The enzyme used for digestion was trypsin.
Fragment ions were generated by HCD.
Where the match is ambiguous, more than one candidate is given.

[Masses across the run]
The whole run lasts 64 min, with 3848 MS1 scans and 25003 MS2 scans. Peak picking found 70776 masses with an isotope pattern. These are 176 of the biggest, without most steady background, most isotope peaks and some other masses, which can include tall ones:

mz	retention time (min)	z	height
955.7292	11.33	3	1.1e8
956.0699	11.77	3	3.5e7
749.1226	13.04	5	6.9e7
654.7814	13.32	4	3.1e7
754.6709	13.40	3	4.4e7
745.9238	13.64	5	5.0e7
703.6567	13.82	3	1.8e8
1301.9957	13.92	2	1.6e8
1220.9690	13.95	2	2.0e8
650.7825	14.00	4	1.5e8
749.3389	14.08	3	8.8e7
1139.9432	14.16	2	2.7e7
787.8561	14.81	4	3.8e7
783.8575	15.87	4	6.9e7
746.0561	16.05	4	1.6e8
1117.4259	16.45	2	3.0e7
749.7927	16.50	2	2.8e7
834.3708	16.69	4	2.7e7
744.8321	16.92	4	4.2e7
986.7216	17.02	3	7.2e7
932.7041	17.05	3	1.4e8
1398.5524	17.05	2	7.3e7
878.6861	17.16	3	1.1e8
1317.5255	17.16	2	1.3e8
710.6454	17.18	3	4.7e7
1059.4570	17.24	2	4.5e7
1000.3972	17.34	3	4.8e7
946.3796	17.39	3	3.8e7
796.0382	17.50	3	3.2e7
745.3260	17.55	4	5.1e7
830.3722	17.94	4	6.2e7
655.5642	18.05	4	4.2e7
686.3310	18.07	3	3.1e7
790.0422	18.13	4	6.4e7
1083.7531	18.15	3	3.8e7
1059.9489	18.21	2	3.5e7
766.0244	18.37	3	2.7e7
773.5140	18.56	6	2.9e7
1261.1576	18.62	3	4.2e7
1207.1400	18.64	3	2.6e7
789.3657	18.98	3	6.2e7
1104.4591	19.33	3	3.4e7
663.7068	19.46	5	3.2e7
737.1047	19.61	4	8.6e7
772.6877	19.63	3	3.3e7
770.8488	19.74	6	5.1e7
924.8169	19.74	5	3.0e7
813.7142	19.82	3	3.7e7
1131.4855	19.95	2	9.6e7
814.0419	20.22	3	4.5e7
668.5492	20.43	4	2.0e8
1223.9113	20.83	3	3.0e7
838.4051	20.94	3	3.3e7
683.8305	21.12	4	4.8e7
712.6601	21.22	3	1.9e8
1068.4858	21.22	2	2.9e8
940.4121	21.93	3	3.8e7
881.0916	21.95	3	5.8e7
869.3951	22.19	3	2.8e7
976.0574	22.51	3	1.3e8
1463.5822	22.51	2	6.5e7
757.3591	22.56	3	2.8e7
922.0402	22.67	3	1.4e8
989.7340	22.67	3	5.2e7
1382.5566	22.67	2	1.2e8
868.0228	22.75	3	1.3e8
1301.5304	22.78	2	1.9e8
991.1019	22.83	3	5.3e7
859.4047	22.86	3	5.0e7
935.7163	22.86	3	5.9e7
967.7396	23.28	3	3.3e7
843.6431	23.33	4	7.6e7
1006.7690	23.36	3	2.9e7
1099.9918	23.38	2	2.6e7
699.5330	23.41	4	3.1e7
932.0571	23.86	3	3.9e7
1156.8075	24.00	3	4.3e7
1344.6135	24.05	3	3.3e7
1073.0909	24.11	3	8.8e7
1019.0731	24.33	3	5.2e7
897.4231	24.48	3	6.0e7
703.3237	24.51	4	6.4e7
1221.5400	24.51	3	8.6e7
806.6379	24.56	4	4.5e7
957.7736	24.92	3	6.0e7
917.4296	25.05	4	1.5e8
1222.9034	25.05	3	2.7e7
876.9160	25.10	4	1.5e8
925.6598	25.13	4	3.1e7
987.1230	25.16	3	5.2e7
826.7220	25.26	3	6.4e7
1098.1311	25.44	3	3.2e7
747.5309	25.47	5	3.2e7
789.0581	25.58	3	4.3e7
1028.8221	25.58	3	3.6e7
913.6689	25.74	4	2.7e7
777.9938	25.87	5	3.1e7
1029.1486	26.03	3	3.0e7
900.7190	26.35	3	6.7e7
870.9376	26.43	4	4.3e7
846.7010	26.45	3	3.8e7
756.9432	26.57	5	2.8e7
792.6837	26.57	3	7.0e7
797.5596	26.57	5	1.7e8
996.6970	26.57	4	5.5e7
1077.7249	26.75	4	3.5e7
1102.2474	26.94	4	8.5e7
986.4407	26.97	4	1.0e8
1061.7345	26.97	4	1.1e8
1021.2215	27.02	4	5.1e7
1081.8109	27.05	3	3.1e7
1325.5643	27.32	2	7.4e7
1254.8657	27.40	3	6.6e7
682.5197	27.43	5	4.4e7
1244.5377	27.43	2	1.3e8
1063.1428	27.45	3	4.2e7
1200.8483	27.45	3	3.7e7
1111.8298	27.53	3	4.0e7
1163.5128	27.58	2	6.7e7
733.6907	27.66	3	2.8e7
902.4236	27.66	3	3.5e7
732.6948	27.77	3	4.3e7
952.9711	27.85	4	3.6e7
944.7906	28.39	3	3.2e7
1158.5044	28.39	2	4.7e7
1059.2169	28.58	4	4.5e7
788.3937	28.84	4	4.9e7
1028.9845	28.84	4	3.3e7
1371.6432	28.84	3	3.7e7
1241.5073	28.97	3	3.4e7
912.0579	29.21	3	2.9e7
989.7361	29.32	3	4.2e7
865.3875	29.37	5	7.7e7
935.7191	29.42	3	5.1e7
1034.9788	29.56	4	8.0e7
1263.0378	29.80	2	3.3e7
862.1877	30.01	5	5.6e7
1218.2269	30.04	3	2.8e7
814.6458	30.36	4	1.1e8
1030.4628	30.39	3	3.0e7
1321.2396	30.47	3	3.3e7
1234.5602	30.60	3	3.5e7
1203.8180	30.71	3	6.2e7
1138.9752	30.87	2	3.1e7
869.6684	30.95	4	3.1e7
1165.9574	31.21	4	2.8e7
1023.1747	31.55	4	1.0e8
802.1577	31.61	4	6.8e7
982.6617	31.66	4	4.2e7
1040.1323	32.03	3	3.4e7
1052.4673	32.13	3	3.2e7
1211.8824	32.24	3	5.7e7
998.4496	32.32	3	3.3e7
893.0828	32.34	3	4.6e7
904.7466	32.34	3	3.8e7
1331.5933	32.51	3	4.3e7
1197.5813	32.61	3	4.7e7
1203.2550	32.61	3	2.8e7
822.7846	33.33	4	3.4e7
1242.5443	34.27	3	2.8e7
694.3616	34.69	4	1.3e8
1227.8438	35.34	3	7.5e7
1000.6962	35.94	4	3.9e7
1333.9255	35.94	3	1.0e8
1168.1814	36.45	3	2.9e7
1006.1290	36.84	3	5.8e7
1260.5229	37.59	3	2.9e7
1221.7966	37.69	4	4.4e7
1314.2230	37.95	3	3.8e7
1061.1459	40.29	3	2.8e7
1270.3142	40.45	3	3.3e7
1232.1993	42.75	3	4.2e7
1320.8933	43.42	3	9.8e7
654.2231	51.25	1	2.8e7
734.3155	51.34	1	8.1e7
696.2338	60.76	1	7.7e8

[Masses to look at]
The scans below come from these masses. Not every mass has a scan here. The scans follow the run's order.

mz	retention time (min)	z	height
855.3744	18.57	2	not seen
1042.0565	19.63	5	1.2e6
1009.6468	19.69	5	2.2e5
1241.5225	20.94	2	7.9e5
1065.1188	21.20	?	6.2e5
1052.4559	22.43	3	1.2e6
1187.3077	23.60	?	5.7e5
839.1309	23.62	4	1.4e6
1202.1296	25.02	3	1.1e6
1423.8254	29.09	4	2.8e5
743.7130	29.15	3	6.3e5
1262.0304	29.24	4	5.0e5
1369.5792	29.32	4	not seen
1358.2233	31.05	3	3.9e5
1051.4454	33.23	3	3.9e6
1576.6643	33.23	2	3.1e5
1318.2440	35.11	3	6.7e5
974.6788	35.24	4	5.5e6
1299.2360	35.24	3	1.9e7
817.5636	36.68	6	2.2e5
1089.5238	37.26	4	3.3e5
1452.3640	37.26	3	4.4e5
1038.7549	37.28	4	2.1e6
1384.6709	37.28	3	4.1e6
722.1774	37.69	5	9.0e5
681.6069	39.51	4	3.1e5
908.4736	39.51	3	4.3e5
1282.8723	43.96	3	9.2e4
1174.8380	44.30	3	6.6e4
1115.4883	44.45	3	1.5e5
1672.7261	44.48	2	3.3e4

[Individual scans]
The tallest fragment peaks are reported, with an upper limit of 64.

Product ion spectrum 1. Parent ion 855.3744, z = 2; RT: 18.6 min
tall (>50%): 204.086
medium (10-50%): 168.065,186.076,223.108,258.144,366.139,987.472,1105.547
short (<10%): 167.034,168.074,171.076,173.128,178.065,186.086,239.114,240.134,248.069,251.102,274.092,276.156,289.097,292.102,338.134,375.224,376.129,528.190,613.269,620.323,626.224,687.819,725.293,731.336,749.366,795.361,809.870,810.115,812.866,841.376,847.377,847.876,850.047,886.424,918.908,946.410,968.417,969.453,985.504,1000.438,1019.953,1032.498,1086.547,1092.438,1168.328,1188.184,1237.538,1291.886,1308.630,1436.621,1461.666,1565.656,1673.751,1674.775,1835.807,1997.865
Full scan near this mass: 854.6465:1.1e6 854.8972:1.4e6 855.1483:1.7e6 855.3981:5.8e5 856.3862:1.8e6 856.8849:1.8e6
ID: no confident match

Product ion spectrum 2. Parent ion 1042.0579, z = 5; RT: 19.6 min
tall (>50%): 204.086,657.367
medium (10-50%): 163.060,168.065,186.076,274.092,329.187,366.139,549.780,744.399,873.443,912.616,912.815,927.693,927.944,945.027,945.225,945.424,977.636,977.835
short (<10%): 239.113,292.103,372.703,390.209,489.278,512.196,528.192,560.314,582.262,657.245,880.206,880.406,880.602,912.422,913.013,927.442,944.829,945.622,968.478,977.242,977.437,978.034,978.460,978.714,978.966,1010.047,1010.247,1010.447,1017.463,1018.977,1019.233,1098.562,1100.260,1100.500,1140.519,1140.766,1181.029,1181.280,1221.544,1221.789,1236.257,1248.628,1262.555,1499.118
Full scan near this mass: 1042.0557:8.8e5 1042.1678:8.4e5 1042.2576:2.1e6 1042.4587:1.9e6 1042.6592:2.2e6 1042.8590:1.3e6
ID: no reliable match

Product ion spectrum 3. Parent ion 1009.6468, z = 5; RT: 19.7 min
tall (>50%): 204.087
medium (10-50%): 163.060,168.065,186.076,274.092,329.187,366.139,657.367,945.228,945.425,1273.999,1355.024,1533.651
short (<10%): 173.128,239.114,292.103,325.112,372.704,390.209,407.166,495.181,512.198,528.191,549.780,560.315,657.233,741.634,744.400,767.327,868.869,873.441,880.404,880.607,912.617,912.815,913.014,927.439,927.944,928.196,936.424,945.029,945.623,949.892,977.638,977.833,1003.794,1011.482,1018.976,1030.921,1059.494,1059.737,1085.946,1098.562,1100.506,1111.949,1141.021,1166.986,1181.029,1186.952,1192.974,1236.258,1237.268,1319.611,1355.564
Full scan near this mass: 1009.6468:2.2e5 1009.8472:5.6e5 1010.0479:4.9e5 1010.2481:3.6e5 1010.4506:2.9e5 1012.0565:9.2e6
ID: no confident match

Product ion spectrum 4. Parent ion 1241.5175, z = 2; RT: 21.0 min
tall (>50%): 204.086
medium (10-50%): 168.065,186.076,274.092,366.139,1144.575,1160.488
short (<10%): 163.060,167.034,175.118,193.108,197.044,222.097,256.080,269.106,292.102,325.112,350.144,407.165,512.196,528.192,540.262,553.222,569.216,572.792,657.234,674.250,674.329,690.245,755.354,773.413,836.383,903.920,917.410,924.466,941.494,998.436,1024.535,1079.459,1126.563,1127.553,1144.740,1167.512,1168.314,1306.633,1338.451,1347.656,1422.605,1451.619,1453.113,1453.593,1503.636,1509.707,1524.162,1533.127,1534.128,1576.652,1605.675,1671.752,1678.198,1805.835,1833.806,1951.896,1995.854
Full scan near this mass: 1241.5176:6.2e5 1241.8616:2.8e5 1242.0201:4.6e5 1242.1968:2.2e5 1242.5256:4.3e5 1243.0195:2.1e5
ID: HMSLALNR with an N-glycan of about 1541 Da, composition not settled
Probability: 0.90
What each peak is:
168.065 → ox HexNAc-2H2O
175.118 → y1
186.076 → ox HexNAc-H2O
204.086 → ox HexNAc
269.106 → b2
366.139 → ox HexHexNAc
528.192 → ox Hex2HexNAc
540.262 → b5
572.792 → Y1(2+)
674.329 → Y2(2+)
755.354 → Y3(2+)
836.383 → Y4(2+)
917.410 → Y5(2+)
941.494 → Y0
1144.575 → Y1
1347.656 → Y2
1509.707 → Y3
1671.752 → Y4
1833.806 → Y5

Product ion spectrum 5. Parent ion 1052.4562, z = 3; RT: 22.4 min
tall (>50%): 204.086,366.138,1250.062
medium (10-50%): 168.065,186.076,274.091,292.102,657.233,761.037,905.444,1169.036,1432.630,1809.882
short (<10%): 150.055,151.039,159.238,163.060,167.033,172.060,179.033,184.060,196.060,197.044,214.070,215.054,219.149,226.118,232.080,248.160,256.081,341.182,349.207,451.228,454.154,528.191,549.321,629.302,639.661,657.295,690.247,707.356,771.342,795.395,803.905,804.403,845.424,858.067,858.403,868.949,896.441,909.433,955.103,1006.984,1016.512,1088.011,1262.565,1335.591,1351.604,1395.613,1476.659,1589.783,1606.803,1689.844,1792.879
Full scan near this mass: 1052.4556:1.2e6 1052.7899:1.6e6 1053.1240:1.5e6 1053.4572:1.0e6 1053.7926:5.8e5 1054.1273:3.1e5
ID: FVEGSHN(HexNAc3Hex4NeuAc1)STVSLTTK
Probability: 0.90
What each peak is:
168.065 → ox HexNAc-2H2O
186.076 → ox HexNAc-H2O
204.086 → ox HexNAc
219.149 → a2
248.160 → y2
274.091 → ox NeuAc-H2O
292.102 → ox NeuAc
349.207 → y3
366.138 → ox HexHexNAc
528.191 → ox Hex2HexNAc
549.321 → y5
629.302 → a6
657.233 → ox HexHexNAcNeuAc
657.295 → b6
771.342 → b7
803.905 → Y0(2+)
804.403 → Y0(2+) iso1
905.444 → Y1(2+)
1006.984 → Y2(2+)
1088.011 → Y3(2+)
1169.036 → Y4(2+)
1250.062 → Y5(2+)
1606.803 → Y0
1809.882 → Y1

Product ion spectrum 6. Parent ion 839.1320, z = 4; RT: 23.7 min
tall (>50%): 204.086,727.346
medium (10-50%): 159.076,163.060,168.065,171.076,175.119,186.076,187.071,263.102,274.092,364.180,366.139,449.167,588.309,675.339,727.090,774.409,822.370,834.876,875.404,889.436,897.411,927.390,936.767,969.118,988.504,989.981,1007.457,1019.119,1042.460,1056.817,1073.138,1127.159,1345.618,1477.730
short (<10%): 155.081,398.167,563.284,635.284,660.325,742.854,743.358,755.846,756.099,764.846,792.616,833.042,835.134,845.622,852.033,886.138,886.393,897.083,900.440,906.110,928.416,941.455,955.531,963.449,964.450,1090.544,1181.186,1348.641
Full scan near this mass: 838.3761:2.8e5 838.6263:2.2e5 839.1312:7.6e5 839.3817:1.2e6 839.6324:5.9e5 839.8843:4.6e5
ID: GEFDPGQDTYQHPPK(cam)DSSGQHVDVSPTSQR
Probability: 0.30
Alternatives: GEFDPGQDTYQHPPKD(cam)SSGQHVDVSPTSQR (confidence 0.05); something unlisted (confidence 0.65)
Same sequence; the site is what is uncertain.
What each peak is (top candidate):
159.076 → a2
175.119 → y1
187.071 → b2
398.167 → internal DPGQ
449.167 → b4
563.284 → y10(2+)
588.309 → y5
660.325 → y18(3+)
675.339 → y6
742.854 → y14(2+)
743.358 → y14(2+) iso1
755.846 → y27(4+)
756.099 → y27(4+) iso1
774.409 → y7
792.616 → y28(4+)
834.876 → prec-17(4+)
835.134 → prec-17(4+) iso1
889.436 → y8
936.767 → y25(3+)
941.455 → y17(2+)
969.118 → y26(3+)
988.504 → y9
989.981 → y18(2+)
1007.457 → y27(3+)

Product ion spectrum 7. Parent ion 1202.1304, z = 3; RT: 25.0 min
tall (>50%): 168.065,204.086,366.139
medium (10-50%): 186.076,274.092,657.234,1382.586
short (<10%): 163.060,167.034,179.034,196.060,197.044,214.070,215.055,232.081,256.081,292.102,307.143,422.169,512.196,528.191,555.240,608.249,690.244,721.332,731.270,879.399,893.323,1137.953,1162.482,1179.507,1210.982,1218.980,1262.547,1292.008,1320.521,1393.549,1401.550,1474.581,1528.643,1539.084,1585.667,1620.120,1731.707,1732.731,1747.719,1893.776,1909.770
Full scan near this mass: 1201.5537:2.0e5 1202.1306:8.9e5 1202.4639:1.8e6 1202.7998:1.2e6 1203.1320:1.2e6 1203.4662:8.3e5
ID: GN(HexNAc5Hex6Fuc1NeuAc1)ESALWDC(cam)K
Probability: 0.90
What each peak is:
168.065 → ox HexNAc-2H2O
186.076 → ox HexNAc-H2O
204.086 → ox HexNAc
274.092 → ox NeuAc-H2O
292.102 → ox NeuAc
307.143 → y2
366.139 → ox HexHexNAc
422.169 → y3
512.196 → ox HexHexNAcFuc
528.191 → ox Hex2HexNAc
555.240 → b6-17
608.249 → y4
657.234 → ox HexHexNAcNeuAc
721.332 → y5
879.399 → y7
1179.507 → Y0
1382.586 → Y1
1528.643 → Y1+Fuc
1585.667 → Y2
1747.719 → Y3
1909.770 → Y4

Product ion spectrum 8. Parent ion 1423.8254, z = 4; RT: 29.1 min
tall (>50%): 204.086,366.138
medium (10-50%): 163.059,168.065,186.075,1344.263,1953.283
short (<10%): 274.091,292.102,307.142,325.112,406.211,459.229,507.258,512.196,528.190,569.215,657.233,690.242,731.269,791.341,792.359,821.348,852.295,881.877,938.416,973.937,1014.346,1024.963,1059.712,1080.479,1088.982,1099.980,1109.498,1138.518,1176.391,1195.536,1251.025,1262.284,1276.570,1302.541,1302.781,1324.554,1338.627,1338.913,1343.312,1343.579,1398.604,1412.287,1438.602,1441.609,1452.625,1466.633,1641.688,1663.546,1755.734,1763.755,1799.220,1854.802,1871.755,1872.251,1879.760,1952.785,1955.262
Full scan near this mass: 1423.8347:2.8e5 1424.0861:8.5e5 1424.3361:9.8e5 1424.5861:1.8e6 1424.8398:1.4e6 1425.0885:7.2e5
ID: C(cam)SQKPVTHC(cam)VEDGTYLATEVNPADTC(cam)C(cam)NITVC(cam)K, glycosylated (about 1865 Da of glycan, composition uncertain)
Probability: 0.90
What each peak is:
168.065 → ox HexNAc-2H2O
186.075 → ox HexNAc-H2O
204.086 → ox HexNAc
307.142 → y2
366.138 → ox HexHexNAc
406.211 → y3
507.258 → y4
528.190 → ox Hex2HexNAc
791.341 → b14-18(2+)
881.877 → b15(2+)
938.416 → b16(2+)
973.937 → b17(2+)
1024.963 → y18-17(2+)
1088.982 → b19(2+)
1138.518 → b20(2+)
1195.536 → b21(2+)
1276.570 → Y0(3+)
1344.263 → Y1(3+)
1438.602 → y12
1441.609 → b12

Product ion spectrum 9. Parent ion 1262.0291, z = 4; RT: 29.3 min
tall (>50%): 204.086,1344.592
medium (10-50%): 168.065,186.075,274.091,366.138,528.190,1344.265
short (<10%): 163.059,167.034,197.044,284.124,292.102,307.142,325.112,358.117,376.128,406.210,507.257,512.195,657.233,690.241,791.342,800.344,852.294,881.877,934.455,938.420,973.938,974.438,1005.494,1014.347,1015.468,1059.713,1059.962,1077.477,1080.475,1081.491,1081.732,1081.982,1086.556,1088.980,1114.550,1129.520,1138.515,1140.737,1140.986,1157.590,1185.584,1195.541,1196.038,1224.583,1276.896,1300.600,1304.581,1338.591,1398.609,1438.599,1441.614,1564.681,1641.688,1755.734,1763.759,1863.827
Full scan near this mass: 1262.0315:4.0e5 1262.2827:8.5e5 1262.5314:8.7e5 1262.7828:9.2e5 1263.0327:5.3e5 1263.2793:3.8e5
ID: none found

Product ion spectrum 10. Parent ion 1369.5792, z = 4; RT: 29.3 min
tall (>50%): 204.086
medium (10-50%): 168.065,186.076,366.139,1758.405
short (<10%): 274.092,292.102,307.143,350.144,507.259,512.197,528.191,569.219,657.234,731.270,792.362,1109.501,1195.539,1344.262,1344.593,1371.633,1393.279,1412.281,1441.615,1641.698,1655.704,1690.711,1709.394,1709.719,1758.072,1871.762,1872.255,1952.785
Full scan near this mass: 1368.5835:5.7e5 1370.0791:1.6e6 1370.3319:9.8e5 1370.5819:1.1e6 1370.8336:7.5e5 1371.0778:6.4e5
ID: none found

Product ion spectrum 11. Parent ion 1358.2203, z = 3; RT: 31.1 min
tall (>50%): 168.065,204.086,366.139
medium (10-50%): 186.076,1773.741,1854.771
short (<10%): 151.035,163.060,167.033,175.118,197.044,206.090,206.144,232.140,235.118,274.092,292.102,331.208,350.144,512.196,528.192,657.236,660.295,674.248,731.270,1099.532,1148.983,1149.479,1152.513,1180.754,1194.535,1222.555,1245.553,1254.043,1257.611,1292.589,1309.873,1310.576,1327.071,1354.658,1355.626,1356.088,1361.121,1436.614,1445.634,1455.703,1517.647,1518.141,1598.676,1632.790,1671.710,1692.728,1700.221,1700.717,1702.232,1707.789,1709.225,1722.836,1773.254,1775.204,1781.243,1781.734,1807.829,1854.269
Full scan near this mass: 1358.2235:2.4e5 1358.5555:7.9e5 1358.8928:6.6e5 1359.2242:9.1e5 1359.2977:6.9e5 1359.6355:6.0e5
ID: LPHDC(cam)FQNATNSFYYDVGR carrying about 1769 Da of N-glycan of unsettled composition
Probability: 0.90
What each peak is:
168.065 → ox HexNAc-2H2O
175.118 → y1
186.076 → ox HexNAc-H2O
204.086 → ox HexNAc
232.140 → y2
235.118 → internal PH
331.208 → y3
350.144 → internal PHD
366.139 → ox HexHexNAc
512.196 → ox HexHexNAcFuc
528.192 → ox Hex2HexNAc
1152.513 → Y0(2+)
1254.043 → Y1(2+)
1292.589 → y11
1327.071 → Y1+Fuc(2+)
1436.614 → Y3(2+)
1517.647 → y13-17
1598.676 → Y5(2+)

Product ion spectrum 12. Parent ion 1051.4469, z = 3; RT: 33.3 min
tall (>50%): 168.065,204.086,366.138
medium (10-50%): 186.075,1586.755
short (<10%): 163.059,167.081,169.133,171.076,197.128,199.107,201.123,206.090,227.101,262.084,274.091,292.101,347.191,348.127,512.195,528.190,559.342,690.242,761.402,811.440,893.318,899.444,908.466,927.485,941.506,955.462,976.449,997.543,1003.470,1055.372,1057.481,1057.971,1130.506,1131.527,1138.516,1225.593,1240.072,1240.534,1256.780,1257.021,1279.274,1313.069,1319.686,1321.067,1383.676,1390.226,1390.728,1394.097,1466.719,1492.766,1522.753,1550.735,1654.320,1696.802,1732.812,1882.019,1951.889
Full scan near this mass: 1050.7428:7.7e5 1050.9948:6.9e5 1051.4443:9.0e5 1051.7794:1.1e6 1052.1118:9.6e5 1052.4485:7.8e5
ID: NM(ox)TLFSDLVAEK with an N-glycan of about 1769 Da, composition not settled
Probability: 0.90
What each peak is:
168.065 → ox HexNAc-2H2O
186.075 → ox HexNAc-H2O
204.086 → ox HexNAc
262.084 → b2
347.191 → y3
366.138 → ox HexHexNAc
512.195 → ox HexHexNAcFuc
528.190 → ox Hex2HexNAc
559.342 → y5
761.402 → y7
908.466 → y8
976.449 → Y3(2+)
1057.481 → Y4(2+)
1383.676 → Y0
1586.755 → Y1
1732.812 → Y1+Fuc
1951.889 → Y3

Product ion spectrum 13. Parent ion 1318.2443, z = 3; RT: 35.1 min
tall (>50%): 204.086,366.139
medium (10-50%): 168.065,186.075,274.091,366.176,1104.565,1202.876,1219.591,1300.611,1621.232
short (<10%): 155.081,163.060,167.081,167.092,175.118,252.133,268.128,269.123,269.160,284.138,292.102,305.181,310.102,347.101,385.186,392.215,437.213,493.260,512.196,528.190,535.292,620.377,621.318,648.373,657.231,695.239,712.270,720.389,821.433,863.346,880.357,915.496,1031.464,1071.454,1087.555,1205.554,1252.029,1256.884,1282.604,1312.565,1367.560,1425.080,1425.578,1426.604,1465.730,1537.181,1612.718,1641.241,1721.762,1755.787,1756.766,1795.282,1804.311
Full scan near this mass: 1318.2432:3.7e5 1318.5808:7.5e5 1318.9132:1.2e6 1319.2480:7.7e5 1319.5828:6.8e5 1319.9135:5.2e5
ID: ADC(cam)PPGNPAPTSNH(cam)GPDATEAEEDFVDPWTVQTSSAK
Probability: 0.15
Alternatives: ADC(cam)PPGNPAPTSNHGPDATE(cam)AEEDFVDPWTVQTSSAK (confidence 0.05); ADC(cam)PPGNPAPTSNHGPDATEAE(cam)EDFVDPWTVQTSSAK (confidence 0.05); ADC(cam)PPGNPAPTSNHGPDATEAEE(cam)DFVDPWTVQTSSAK (confidence 0.05); something unlisted (confidence 0.70)
Same sequence; the site is what is uncertain.
What each peak is (top candidate):
252.133 → internal PPG
269.123 → internal PGN
305.181 → y3
347.101 → b3
366.176 → internal PPGN
385.186 → internal PWT
392.215 → y4
437.213 → internal PGNPA
493.260 → y5
621.318 → y6
695.239 → b7-17
712.270 → b7
720.389 → y7
821.433 → y8
880.357 → b9
1104.565 → y10
1202.876 → y34(3+)
1219.591 → y11
1312.565 → prec-17(3+)
1367.560 → b26(2+)
1425.080 → b27(2+)
1425.578 → b27(2+) iso1
1465.730 → y13
1537.181 → y28(2+)
1612.718 → y30-17(2+)
1621.232 → y30(2+)
1795.282 → y34-17(2+)

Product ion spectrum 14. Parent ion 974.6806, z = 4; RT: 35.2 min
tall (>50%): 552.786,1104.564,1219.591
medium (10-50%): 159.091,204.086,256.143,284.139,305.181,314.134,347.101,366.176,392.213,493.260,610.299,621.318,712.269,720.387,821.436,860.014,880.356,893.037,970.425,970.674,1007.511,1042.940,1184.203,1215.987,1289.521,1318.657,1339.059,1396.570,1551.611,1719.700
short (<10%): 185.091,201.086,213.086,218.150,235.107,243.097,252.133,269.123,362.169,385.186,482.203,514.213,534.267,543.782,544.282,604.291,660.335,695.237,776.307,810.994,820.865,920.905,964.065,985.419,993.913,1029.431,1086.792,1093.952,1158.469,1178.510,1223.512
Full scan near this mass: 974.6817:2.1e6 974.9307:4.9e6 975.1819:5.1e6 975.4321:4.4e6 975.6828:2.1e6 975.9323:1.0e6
ID: ADC(cam)PPGNPAPTSNHGPDATEAEEDFVDPWTVQTSSAK
Probability: 0.99
What each peak is:
159.091 → immonium W
185.091 → internal PD-28
201.086 → internal EA
213.086 → internal PD
218.150 → y2
252.133 → internal PPG
256.143 → internal PW-28
269.123 → internal PGN
284.139 → internal PW
305.181 → y3
347.101 → b3
362.169 → internal DFV
366.176 → internal PPGN
385.186 → internal PWT
392.213 → y4
493.260 → y5
514.213 → internal PDATE
534.267 → internal PPGNPA
543.782 → y10-18(2+)
544.282 → y10-18(2+) iso1
552.786 → y10(2+)
604.291 → y6-17
610.299 → y11(2+)
621.318 → y6
695.237 → b7-17
712.269 → b7
720.387 → y7
821.436 → y8
880.356 → b9
970.425 → prec-17(4+)
970.674 → prec-17(4+) iso1
993.913 → b20(2+)
1007.511 → y9
1029.431 → b21(2+)
1093.952 → b22(2+)
1104.564 → y10
1158.469 → b23(2+)
1215.987 → b24(2+)
1219.591 → y11
1289.521 → b25(2+)
1318.657 → y12
1339.059 → b26(2+)
1396.570 → b27(2+)

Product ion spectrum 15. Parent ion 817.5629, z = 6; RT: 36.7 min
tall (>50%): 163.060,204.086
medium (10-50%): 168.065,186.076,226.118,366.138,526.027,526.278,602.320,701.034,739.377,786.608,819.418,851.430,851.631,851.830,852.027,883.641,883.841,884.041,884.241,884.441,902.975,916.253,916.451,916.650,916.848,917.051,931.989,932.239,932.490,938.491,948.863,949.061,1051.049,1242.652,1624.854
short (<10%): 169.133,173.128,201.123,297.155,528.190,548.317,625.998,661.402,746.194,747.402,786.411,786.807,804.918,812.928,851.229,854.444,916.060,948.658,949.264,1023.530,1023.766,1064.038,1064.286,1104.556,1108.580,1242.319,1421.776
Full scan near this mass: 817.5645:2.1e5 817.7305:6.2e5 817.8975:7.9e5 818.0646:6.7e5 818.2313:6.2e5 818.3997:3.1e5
ID: LSPIHIALN(HexNAc2Hex6)FSLDPQAPVDSHGLRPALHYQSK
Probability: 0.90
What each peak is:
168.065 → ox HexNAc-2H2O
173.128 → a2
186.076 → ox HexNAc-H2O
201.123 → b2
204.086 → ox HexNAc
297.155 → internal PQA
366.138 → ox HexHexNAc
528.190 → ox Hex2HexNAc
548.317 → b5
602.320 → y16(3+)
625.998 → y17(3+)
661.402 → b6
701.034 → y19(3+)
739.377 → y20(3+)
747.402 → y13(2+)
786.411 → Y2(5+)
786.608 → Y2(5+) iso1
786.807 → Y2(5+) iso2
804.918 → y14(2+)
851.229 → Y4(5+)
851.430 → Y4(5+) iso1
851.631 → Y4(5+) iso2
851.830 → Y4(5+) iso3
854.444 → y15(2+)
883.641 → Y5(5+)
883.841 → Y5(5+) iso1
884.041 → Y5(5+) iso2
884.241 → Y5(5+) iso3
902.975 → y16(2+)
931.989 → Y1(4+)
932.239 → Y1(4+) iso1
932.490 → Y1(4+) iso2
938.491 → y17(2+)
1051.049 → y19(2+)
1242.319 → Y1(3+)
1242.652 → Y1(3+) iso1
1421.776 → b13

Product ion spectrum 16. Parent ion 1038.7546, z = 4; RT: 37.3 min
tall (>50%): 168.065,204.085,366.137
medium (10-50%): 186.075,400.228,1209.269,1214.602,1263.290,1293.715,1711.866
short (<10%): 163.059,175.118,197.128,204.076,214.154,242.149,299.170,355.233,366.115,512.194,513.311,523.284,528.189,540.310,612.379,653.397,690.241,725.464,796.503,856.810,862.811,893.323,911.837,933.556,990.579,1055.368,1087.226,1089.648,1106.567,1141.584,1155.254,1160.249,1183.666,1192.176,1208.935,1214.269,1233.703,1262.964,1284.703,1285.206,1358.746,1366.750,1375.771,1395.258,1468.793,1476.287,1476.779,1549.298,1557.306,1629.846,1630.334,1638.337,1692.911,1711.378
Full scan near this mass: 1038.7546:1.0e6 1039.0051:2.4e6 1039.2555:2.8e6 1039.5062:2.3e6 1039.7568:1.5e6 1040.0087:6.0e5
ID: QLINALQIN(HexNAc4Hex5Fuc1)NTAVGHALVLPAGR
Probability: 0.90
What each peak is:
168.065 → ox HexNAc-2H2O
175.118 → y1
186.075 → ox HexNAc-H2O
204.085 → ox HexNAc
214.154 → a2
242.149 → b2
299.170 → internal INA
355.233 → b3
366.137 → ox HexHexNAc
400.228 → y4
512.194 → ox HexHexNAcFuc
513.311 → y5
523.284 → b5-17
528.189 → ox Hex2HexNAc
540.310 → b5
612.379 → y6
653.397 → b6
725.464 → y7
796.503 → y8
862.811 → Y1(3+)
933.556 → y9
990.579 → y10
1089.648 → y11
1192.176 → Y0(2+)
1293.715 → Y1(2+)
1358.746 → y14-17
1366.750 → Y1+Fuc(2+)
1375.771 → y14
1395.258 → Y2(2+)
1476.287 → Y3(2+)
1476.779 → Y3(2+) iso1
1557.306 → Y4(2+)
1638.337 → Y5(2+)

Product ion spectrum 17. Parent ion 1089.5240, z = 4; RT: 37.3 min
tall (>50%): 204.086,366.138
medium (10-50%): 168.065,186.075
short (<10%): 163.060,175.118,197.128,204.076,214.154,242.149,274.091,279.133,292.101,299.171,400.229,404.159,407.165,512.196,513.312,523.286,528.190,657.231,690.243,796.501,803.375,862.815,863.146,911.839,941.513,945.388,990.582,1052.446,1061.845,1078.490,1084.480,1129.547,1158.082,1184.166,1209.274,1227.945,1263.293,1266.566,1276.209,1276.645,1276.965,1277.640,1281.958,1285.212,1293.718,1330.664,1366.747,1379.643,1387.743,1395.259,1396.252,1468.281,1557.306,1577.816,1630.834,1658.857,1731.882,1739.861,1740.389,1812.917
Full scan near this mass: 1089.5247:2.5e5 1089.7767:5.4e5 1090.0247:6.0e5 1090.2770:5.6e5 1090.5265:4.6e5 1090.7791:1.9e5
ID: QLINALQINNTAVGHALVLPAGR, glycosylated (about 1972 Da of glycan, composition uncertain)
Probability: 0.90
What each peak is:
168.065 → ox HexNAc-2H2O
175.118 → y1
186.075 → ox HexNAc-H2O
204.086 → ox HexNAc
214.154 → a2
242.149 → b2
299.171 → internal INA
366.138 → ox HexHexNAc
400.229 → y4
512.196 → ox HexHexNAcFuc
513.312 → y5
523.286 → b5-17
528.190 → ox Hex2HexNAc
796.501 → y8
862.815 → Y1(3+)
863.146 → Y1(3+) iso1
990.582 → y10
1293.718 → Y1(2+)
1366.747 → Y1+Fuc(2+)
1395.259 → Y2(2+)
1468.281 → Y2+Fuc(2+)
1557.306 → Y4(2+)

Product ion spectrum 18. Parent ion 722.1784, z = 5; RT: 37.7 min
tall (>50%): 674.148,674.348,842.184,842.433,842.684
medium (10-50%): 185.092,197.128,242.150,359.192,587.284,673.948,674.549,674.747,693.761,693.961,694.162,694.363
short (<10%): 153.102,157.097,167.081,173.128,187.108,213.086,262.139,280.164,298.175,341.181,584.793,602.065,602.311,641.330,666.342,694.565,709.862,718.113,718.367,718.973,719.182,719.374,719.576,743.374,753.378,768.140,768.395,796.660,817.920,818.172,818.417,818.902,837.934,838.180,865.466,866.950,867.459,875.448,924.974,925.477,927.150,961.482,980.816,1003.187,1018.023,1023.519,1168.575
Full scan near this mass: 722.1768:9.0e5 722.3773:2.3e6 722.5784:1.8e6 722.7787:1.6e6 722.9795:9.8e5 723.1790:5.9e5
ID: AAVPSIKFC(cam)LDNGAKSVVLMSHLGRPDGVPMPDK
Probability: 0.90
What each peak is:
242.150 → b3
262.139 → y2
341.181 → y3-18
359.192 → y3
584.793 → y11(2+)
587.284 → y5
641.330 → y12(2+)
673.948 → y31(5+)
674.148 → y31(5+) iso1
674.348 → y31(5+) iso2
674.549 → y31(5+) iso3
693.761 → y32(5+)
693.961 → y32(5+) iso1
694.162 → y32(5+) iso2
694.363 → y32(5+) iso3
709.862 → y13(2+)
743.374 → y7
753.378 → y14(2+)
818.902 → y15(2+)
875.448 → y16(2+)
924.974 → y17(2+)
925.477 → y17(2+) iso1
980.816 → y27(3+)
1018.023 → y19(2+)
1023.519 → y28(3+)
1168.575 → y11

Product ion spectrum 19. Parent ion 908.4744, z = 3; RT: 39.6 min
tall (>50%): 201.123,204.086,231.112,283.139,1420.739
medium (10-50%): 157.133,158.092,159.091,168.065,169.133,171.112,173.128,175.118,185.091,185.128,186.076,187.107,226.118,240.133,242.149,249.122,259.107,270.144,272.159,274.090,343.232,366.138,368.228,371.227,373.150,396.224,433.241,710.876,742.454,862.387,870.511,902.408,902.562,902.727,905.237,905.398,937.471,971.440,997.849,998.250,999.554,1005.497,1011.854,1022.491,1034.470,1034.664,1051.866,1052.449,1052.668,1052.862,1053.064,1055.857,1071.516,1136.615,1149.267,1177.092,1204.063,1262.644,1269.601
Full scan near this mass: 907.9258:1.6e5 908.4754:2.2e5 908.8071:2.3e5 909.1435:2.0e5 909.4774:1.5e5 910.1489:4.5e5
ID: SLAVVLMHSYTWAQHEQQVGVLAR
Probability: 0.90
What each peak is:
158.092 → y1-17
159.091 → immonium W
173.128 → a2
175.118 → y1
201.123 → b2
272.159 → b3
343.232 → a4
371.227 → b4
742.454 → y7
870.511 → y8
999.554 → y9
1005.497 → y17(2+)
1136.615 → y10
1177.092 → y20(2+)

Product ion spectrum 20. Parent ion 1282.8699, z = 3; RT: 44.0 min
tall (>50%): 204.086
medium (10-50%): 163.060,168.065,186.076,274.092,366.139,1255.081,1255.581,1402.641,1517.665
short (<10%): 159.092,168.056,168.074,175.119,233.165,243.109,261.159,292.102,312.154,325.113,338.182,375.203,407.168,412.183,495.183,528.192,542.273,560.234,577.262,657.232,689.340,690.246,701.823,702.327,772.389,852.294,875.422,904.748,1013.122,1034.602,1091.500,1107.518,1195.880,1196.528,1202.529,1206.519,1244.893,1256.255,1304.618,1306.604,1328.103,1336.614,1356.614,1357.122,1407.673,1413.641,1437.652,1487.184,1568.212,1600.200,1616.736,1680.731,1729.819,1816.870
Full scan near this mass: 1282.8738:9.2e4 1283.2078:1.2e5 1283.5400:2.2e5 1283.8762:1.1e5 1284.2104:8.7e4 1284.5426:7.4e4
ID: FLNDSIVDPVDSEWFGFYR carrying about 1541 Da of N-glycan of unsettled composition
Probability: 0.90
What each peak is:
159.092 → immonium W
168.065 → ox HexNAc-2H2O
175.119 → y1
186.076 → ox HexNAc-H2O
204.086 → ox HexNAc
233.165 → a2
261.159 → b2
312.154 → internal VDP
338.182 → y2
366.139 → ox HexHexNAc
375.203 → b3
528.192 → ox Hex2HexNAc
542.273 → y4
560.234 → b5-17
577.262 → b5
689.340 → y5
701.823 → y11(2+)
702.327 → y11(2+) iso1
772.389 → b7-17
875.422 → y6
904.748 → Y2(3+)
1091.500 → y8
1206.519 → y9
1255.081 → Y1(2+)
1255.581 → Y1(2+) iso1
1356.614 → Y2(2+)
1357.122 → Y2(2+) iso1
1402.641 → y11
1413.641 → b13-18
1437.652 → Y3(2+)
1517.665 → y12
1616.736 → y13
1729.819 → y14
1816.870 → y15

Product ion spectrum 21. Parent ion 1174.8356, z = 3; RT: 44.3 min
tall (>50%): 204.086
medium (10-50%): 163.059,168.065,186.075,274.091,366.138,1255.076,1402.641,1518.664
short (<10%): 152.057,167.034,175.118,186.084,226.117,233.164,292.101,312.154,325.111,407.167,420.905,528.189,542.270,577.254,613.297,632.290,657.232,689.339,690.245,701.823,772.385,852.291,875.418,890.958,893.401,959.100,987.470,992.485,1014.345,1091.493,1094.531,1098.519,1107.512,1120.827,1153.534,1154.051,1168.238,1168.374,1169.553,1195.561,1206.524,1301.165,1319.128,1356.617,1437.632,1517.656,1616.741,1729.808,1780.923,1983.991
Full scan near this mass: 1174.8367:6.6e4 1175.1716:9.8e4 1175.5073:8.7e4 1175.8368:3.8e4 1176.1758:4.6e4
ID: FLNDSIVDPVDSEWFGFYR plus an N-glycan near 1216 Da; its composition is open
Probability: 0.90
What each peak is:
168.065 → ox HexNAc-2H2O
175.118 → y1
186.075 → ox HexNAc-H2O
204.086 → ox HexNAc
233.164 → a2
312.154 → internal VDP
366.138 → ox HexHexNAc
528.189 → ox Hex2HexNAc
542.270 → y4
577.254 → b5
689.339 → y5
701.823 → y11(2+)
772.385 → b7-17
875.418 → y6
1091.493 → y8
1153.534 → Y0(2+)
1206.524 → y9
1255.076 → Y1(2+)
1356.617 → Y2(2+)
1402.641 → y11
1437.632 → Y3(2+)
1517.656 → y12
1518.664 → Y4(2+)
1616.741 → y13
1729.808 → y14

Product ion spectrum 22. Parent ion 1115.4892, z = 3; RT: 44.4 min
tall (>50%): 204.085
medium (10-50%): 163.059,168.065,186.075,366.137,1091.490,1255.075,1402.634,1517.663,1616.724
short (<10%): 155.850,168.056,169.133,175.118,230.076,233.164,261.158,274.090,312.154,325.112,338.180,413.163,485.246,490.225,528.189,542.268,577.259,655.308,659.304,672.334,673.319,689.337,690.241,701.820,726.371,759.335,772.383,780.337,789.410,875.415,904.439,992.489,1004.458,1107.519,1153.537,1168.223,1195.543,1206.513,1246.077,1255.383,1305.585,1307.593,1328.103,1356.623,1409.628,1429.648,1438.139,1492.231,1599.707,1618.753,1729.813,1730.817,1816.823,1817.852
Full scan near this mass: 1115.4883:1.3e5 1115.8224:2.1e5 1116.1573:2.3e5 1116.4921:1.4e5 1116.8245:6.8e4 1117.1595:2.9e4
ID: FLNDSIVDPVDSEWFGFYR carrying about 1038 Da of N-glycan of unsettled composition
Probability: 0.90
What each peak is:
168.065 → ox HexNAc-2H2O
175.118 → y1
186.075 → ox HexNAc-H2O
204.085 → ox HexNAc
230.076 → internal ND
233.164 → a2
261.158 → b2
312.154 → internal VDP
338.180 → y2
366.137 → ox HexHexNAc
485.246 → y3
490.225 → b4
528.189 → ox Hex2HexNAc
542.268 → y4
577.259 → b5
672.334 → b6-18
673.319 → b6-17
689.337 → y5
701.820 → y11(2+)
759.335 → y12(2+)
772.383 → b7-17
789.410 → b7
875.415 → y6
904.439 → b8
1004.458 → y7
1091.490 → y8
1153.537 → Y0(2+)
1206.513 → y9
1255.075 → Y1(2+)
1305.585 → y10
1328.103 → Y1+Fuc(2+)
1356.623 → Y2(2+)
1402.634 → y11
1429.648 → Y2+Fuc(2+)
1517.663 → y12
1616.724 → y13
1729.813 → y14
1730.817 → y14 iso1

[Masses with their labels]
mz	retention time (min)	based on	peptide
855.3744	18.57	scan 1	no label
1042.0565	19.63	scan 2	no label
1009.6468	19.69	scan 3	no label
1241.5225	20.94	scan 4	HMSLALNR plus an N-glycan near 1541 Da; its composition is open
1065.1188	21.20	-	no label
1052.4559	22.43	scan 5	FVEGSHN(HexNAc3Hex4NeuAc1)STVSLTTK
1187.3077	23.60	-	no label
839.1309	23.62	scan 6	GEFDPGQDTYQHPPK(cam)DSSGQHVDVSPTSQR (only a guess)
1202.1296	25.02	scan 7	GN(HexNAc5Hex6Fuc1NeuAc1)ESALWDC(cam)K
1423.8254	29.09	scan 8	C(cam)SQKPVTHC(cam)VEDGTYLATEVNPADTC(cam)C(cam)NITVC(cam)K plus an N-glycan near 1865 Da; its composition is open
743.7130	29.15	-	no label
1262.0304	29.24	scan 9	no label
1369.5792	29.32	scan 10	no label
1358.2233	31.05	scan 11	LPHDC(cam)FQNATNSFYYDVGR with an N-glycan of about 1769 Da, composition not settled
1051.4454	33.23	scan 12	NM(ox)TLFSDLVAEK, glycosylated (about 1769 Da of glycan, composition uncertain)
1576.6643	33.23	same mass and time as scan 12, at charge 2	NM(ox)TLFSDLVAEK, glycosylated (about 1769 Da of glycan, composition uncertain)
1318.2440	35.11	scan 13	ADC(cam)PPGNPAPTSNH(cam)GPDATEAEEDFVDPWTVQTSSAK (only a guess)
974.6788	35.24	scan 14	ADC(cam)PPGNPAPTSNHGPDATEAEEDFVDPWTVQTSSAK
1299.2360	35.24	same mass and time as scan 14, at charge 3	ADC(cam)PPGNPAPTSNHGPDATEAEEDFVDPWTVQTSSAK
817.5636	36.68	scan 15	LSPIHIALN(HexNAc2Hex6)FSLDPQAPVDSHGLRPALHYQSK
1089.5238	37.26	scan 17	QLINALQINNTAVGHALVLPAGR plus an N-glycan near 1972 Da; its composition is open
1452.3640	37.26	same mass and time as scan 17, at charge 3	QLINALQINNTAVGHALVLPAGR carrying about 1972 Da of N-glycan of unsettled composition
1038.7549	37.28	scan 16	QLINALQIN(HexNAc4Hex5Fuc1)NTAVGHALVLPAGR
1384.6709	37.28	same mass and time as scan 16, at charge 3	QLINALQIN(HexNAc4Hex5Fuc1)NTAVGHALVLPAGR
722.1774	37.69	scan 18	AAVPSIKFC(cam)LDNGAKSVVLMSHLGRPDGVPMPDK
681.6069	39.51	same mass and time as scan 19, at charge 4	SLAVVLMHSYTWAQHEQQVGVLAR
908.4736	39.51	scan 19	SLAVVLMHSYTWAQHEQQVGVLAR
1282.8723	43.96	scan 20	FLNDSIVDPVDSEWFGFYR, glycosylated (about 1541 Da of glycan, composition uncertain)
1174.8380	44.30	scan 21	FLNDSIVDPVDSEWFGFYR, glycosylated (about 1216 Da of glycan, composition uncertain)
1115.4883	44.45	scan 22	FLNDSIVDPVDSEWFGFYR plus an N-glycan near 1038 Da; its composition is open
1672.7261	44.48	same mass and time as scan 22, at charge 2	FLNDSIVDPVDSEWFGFYR, glycosylated (about 1038 Da of glycan, composition uncertain)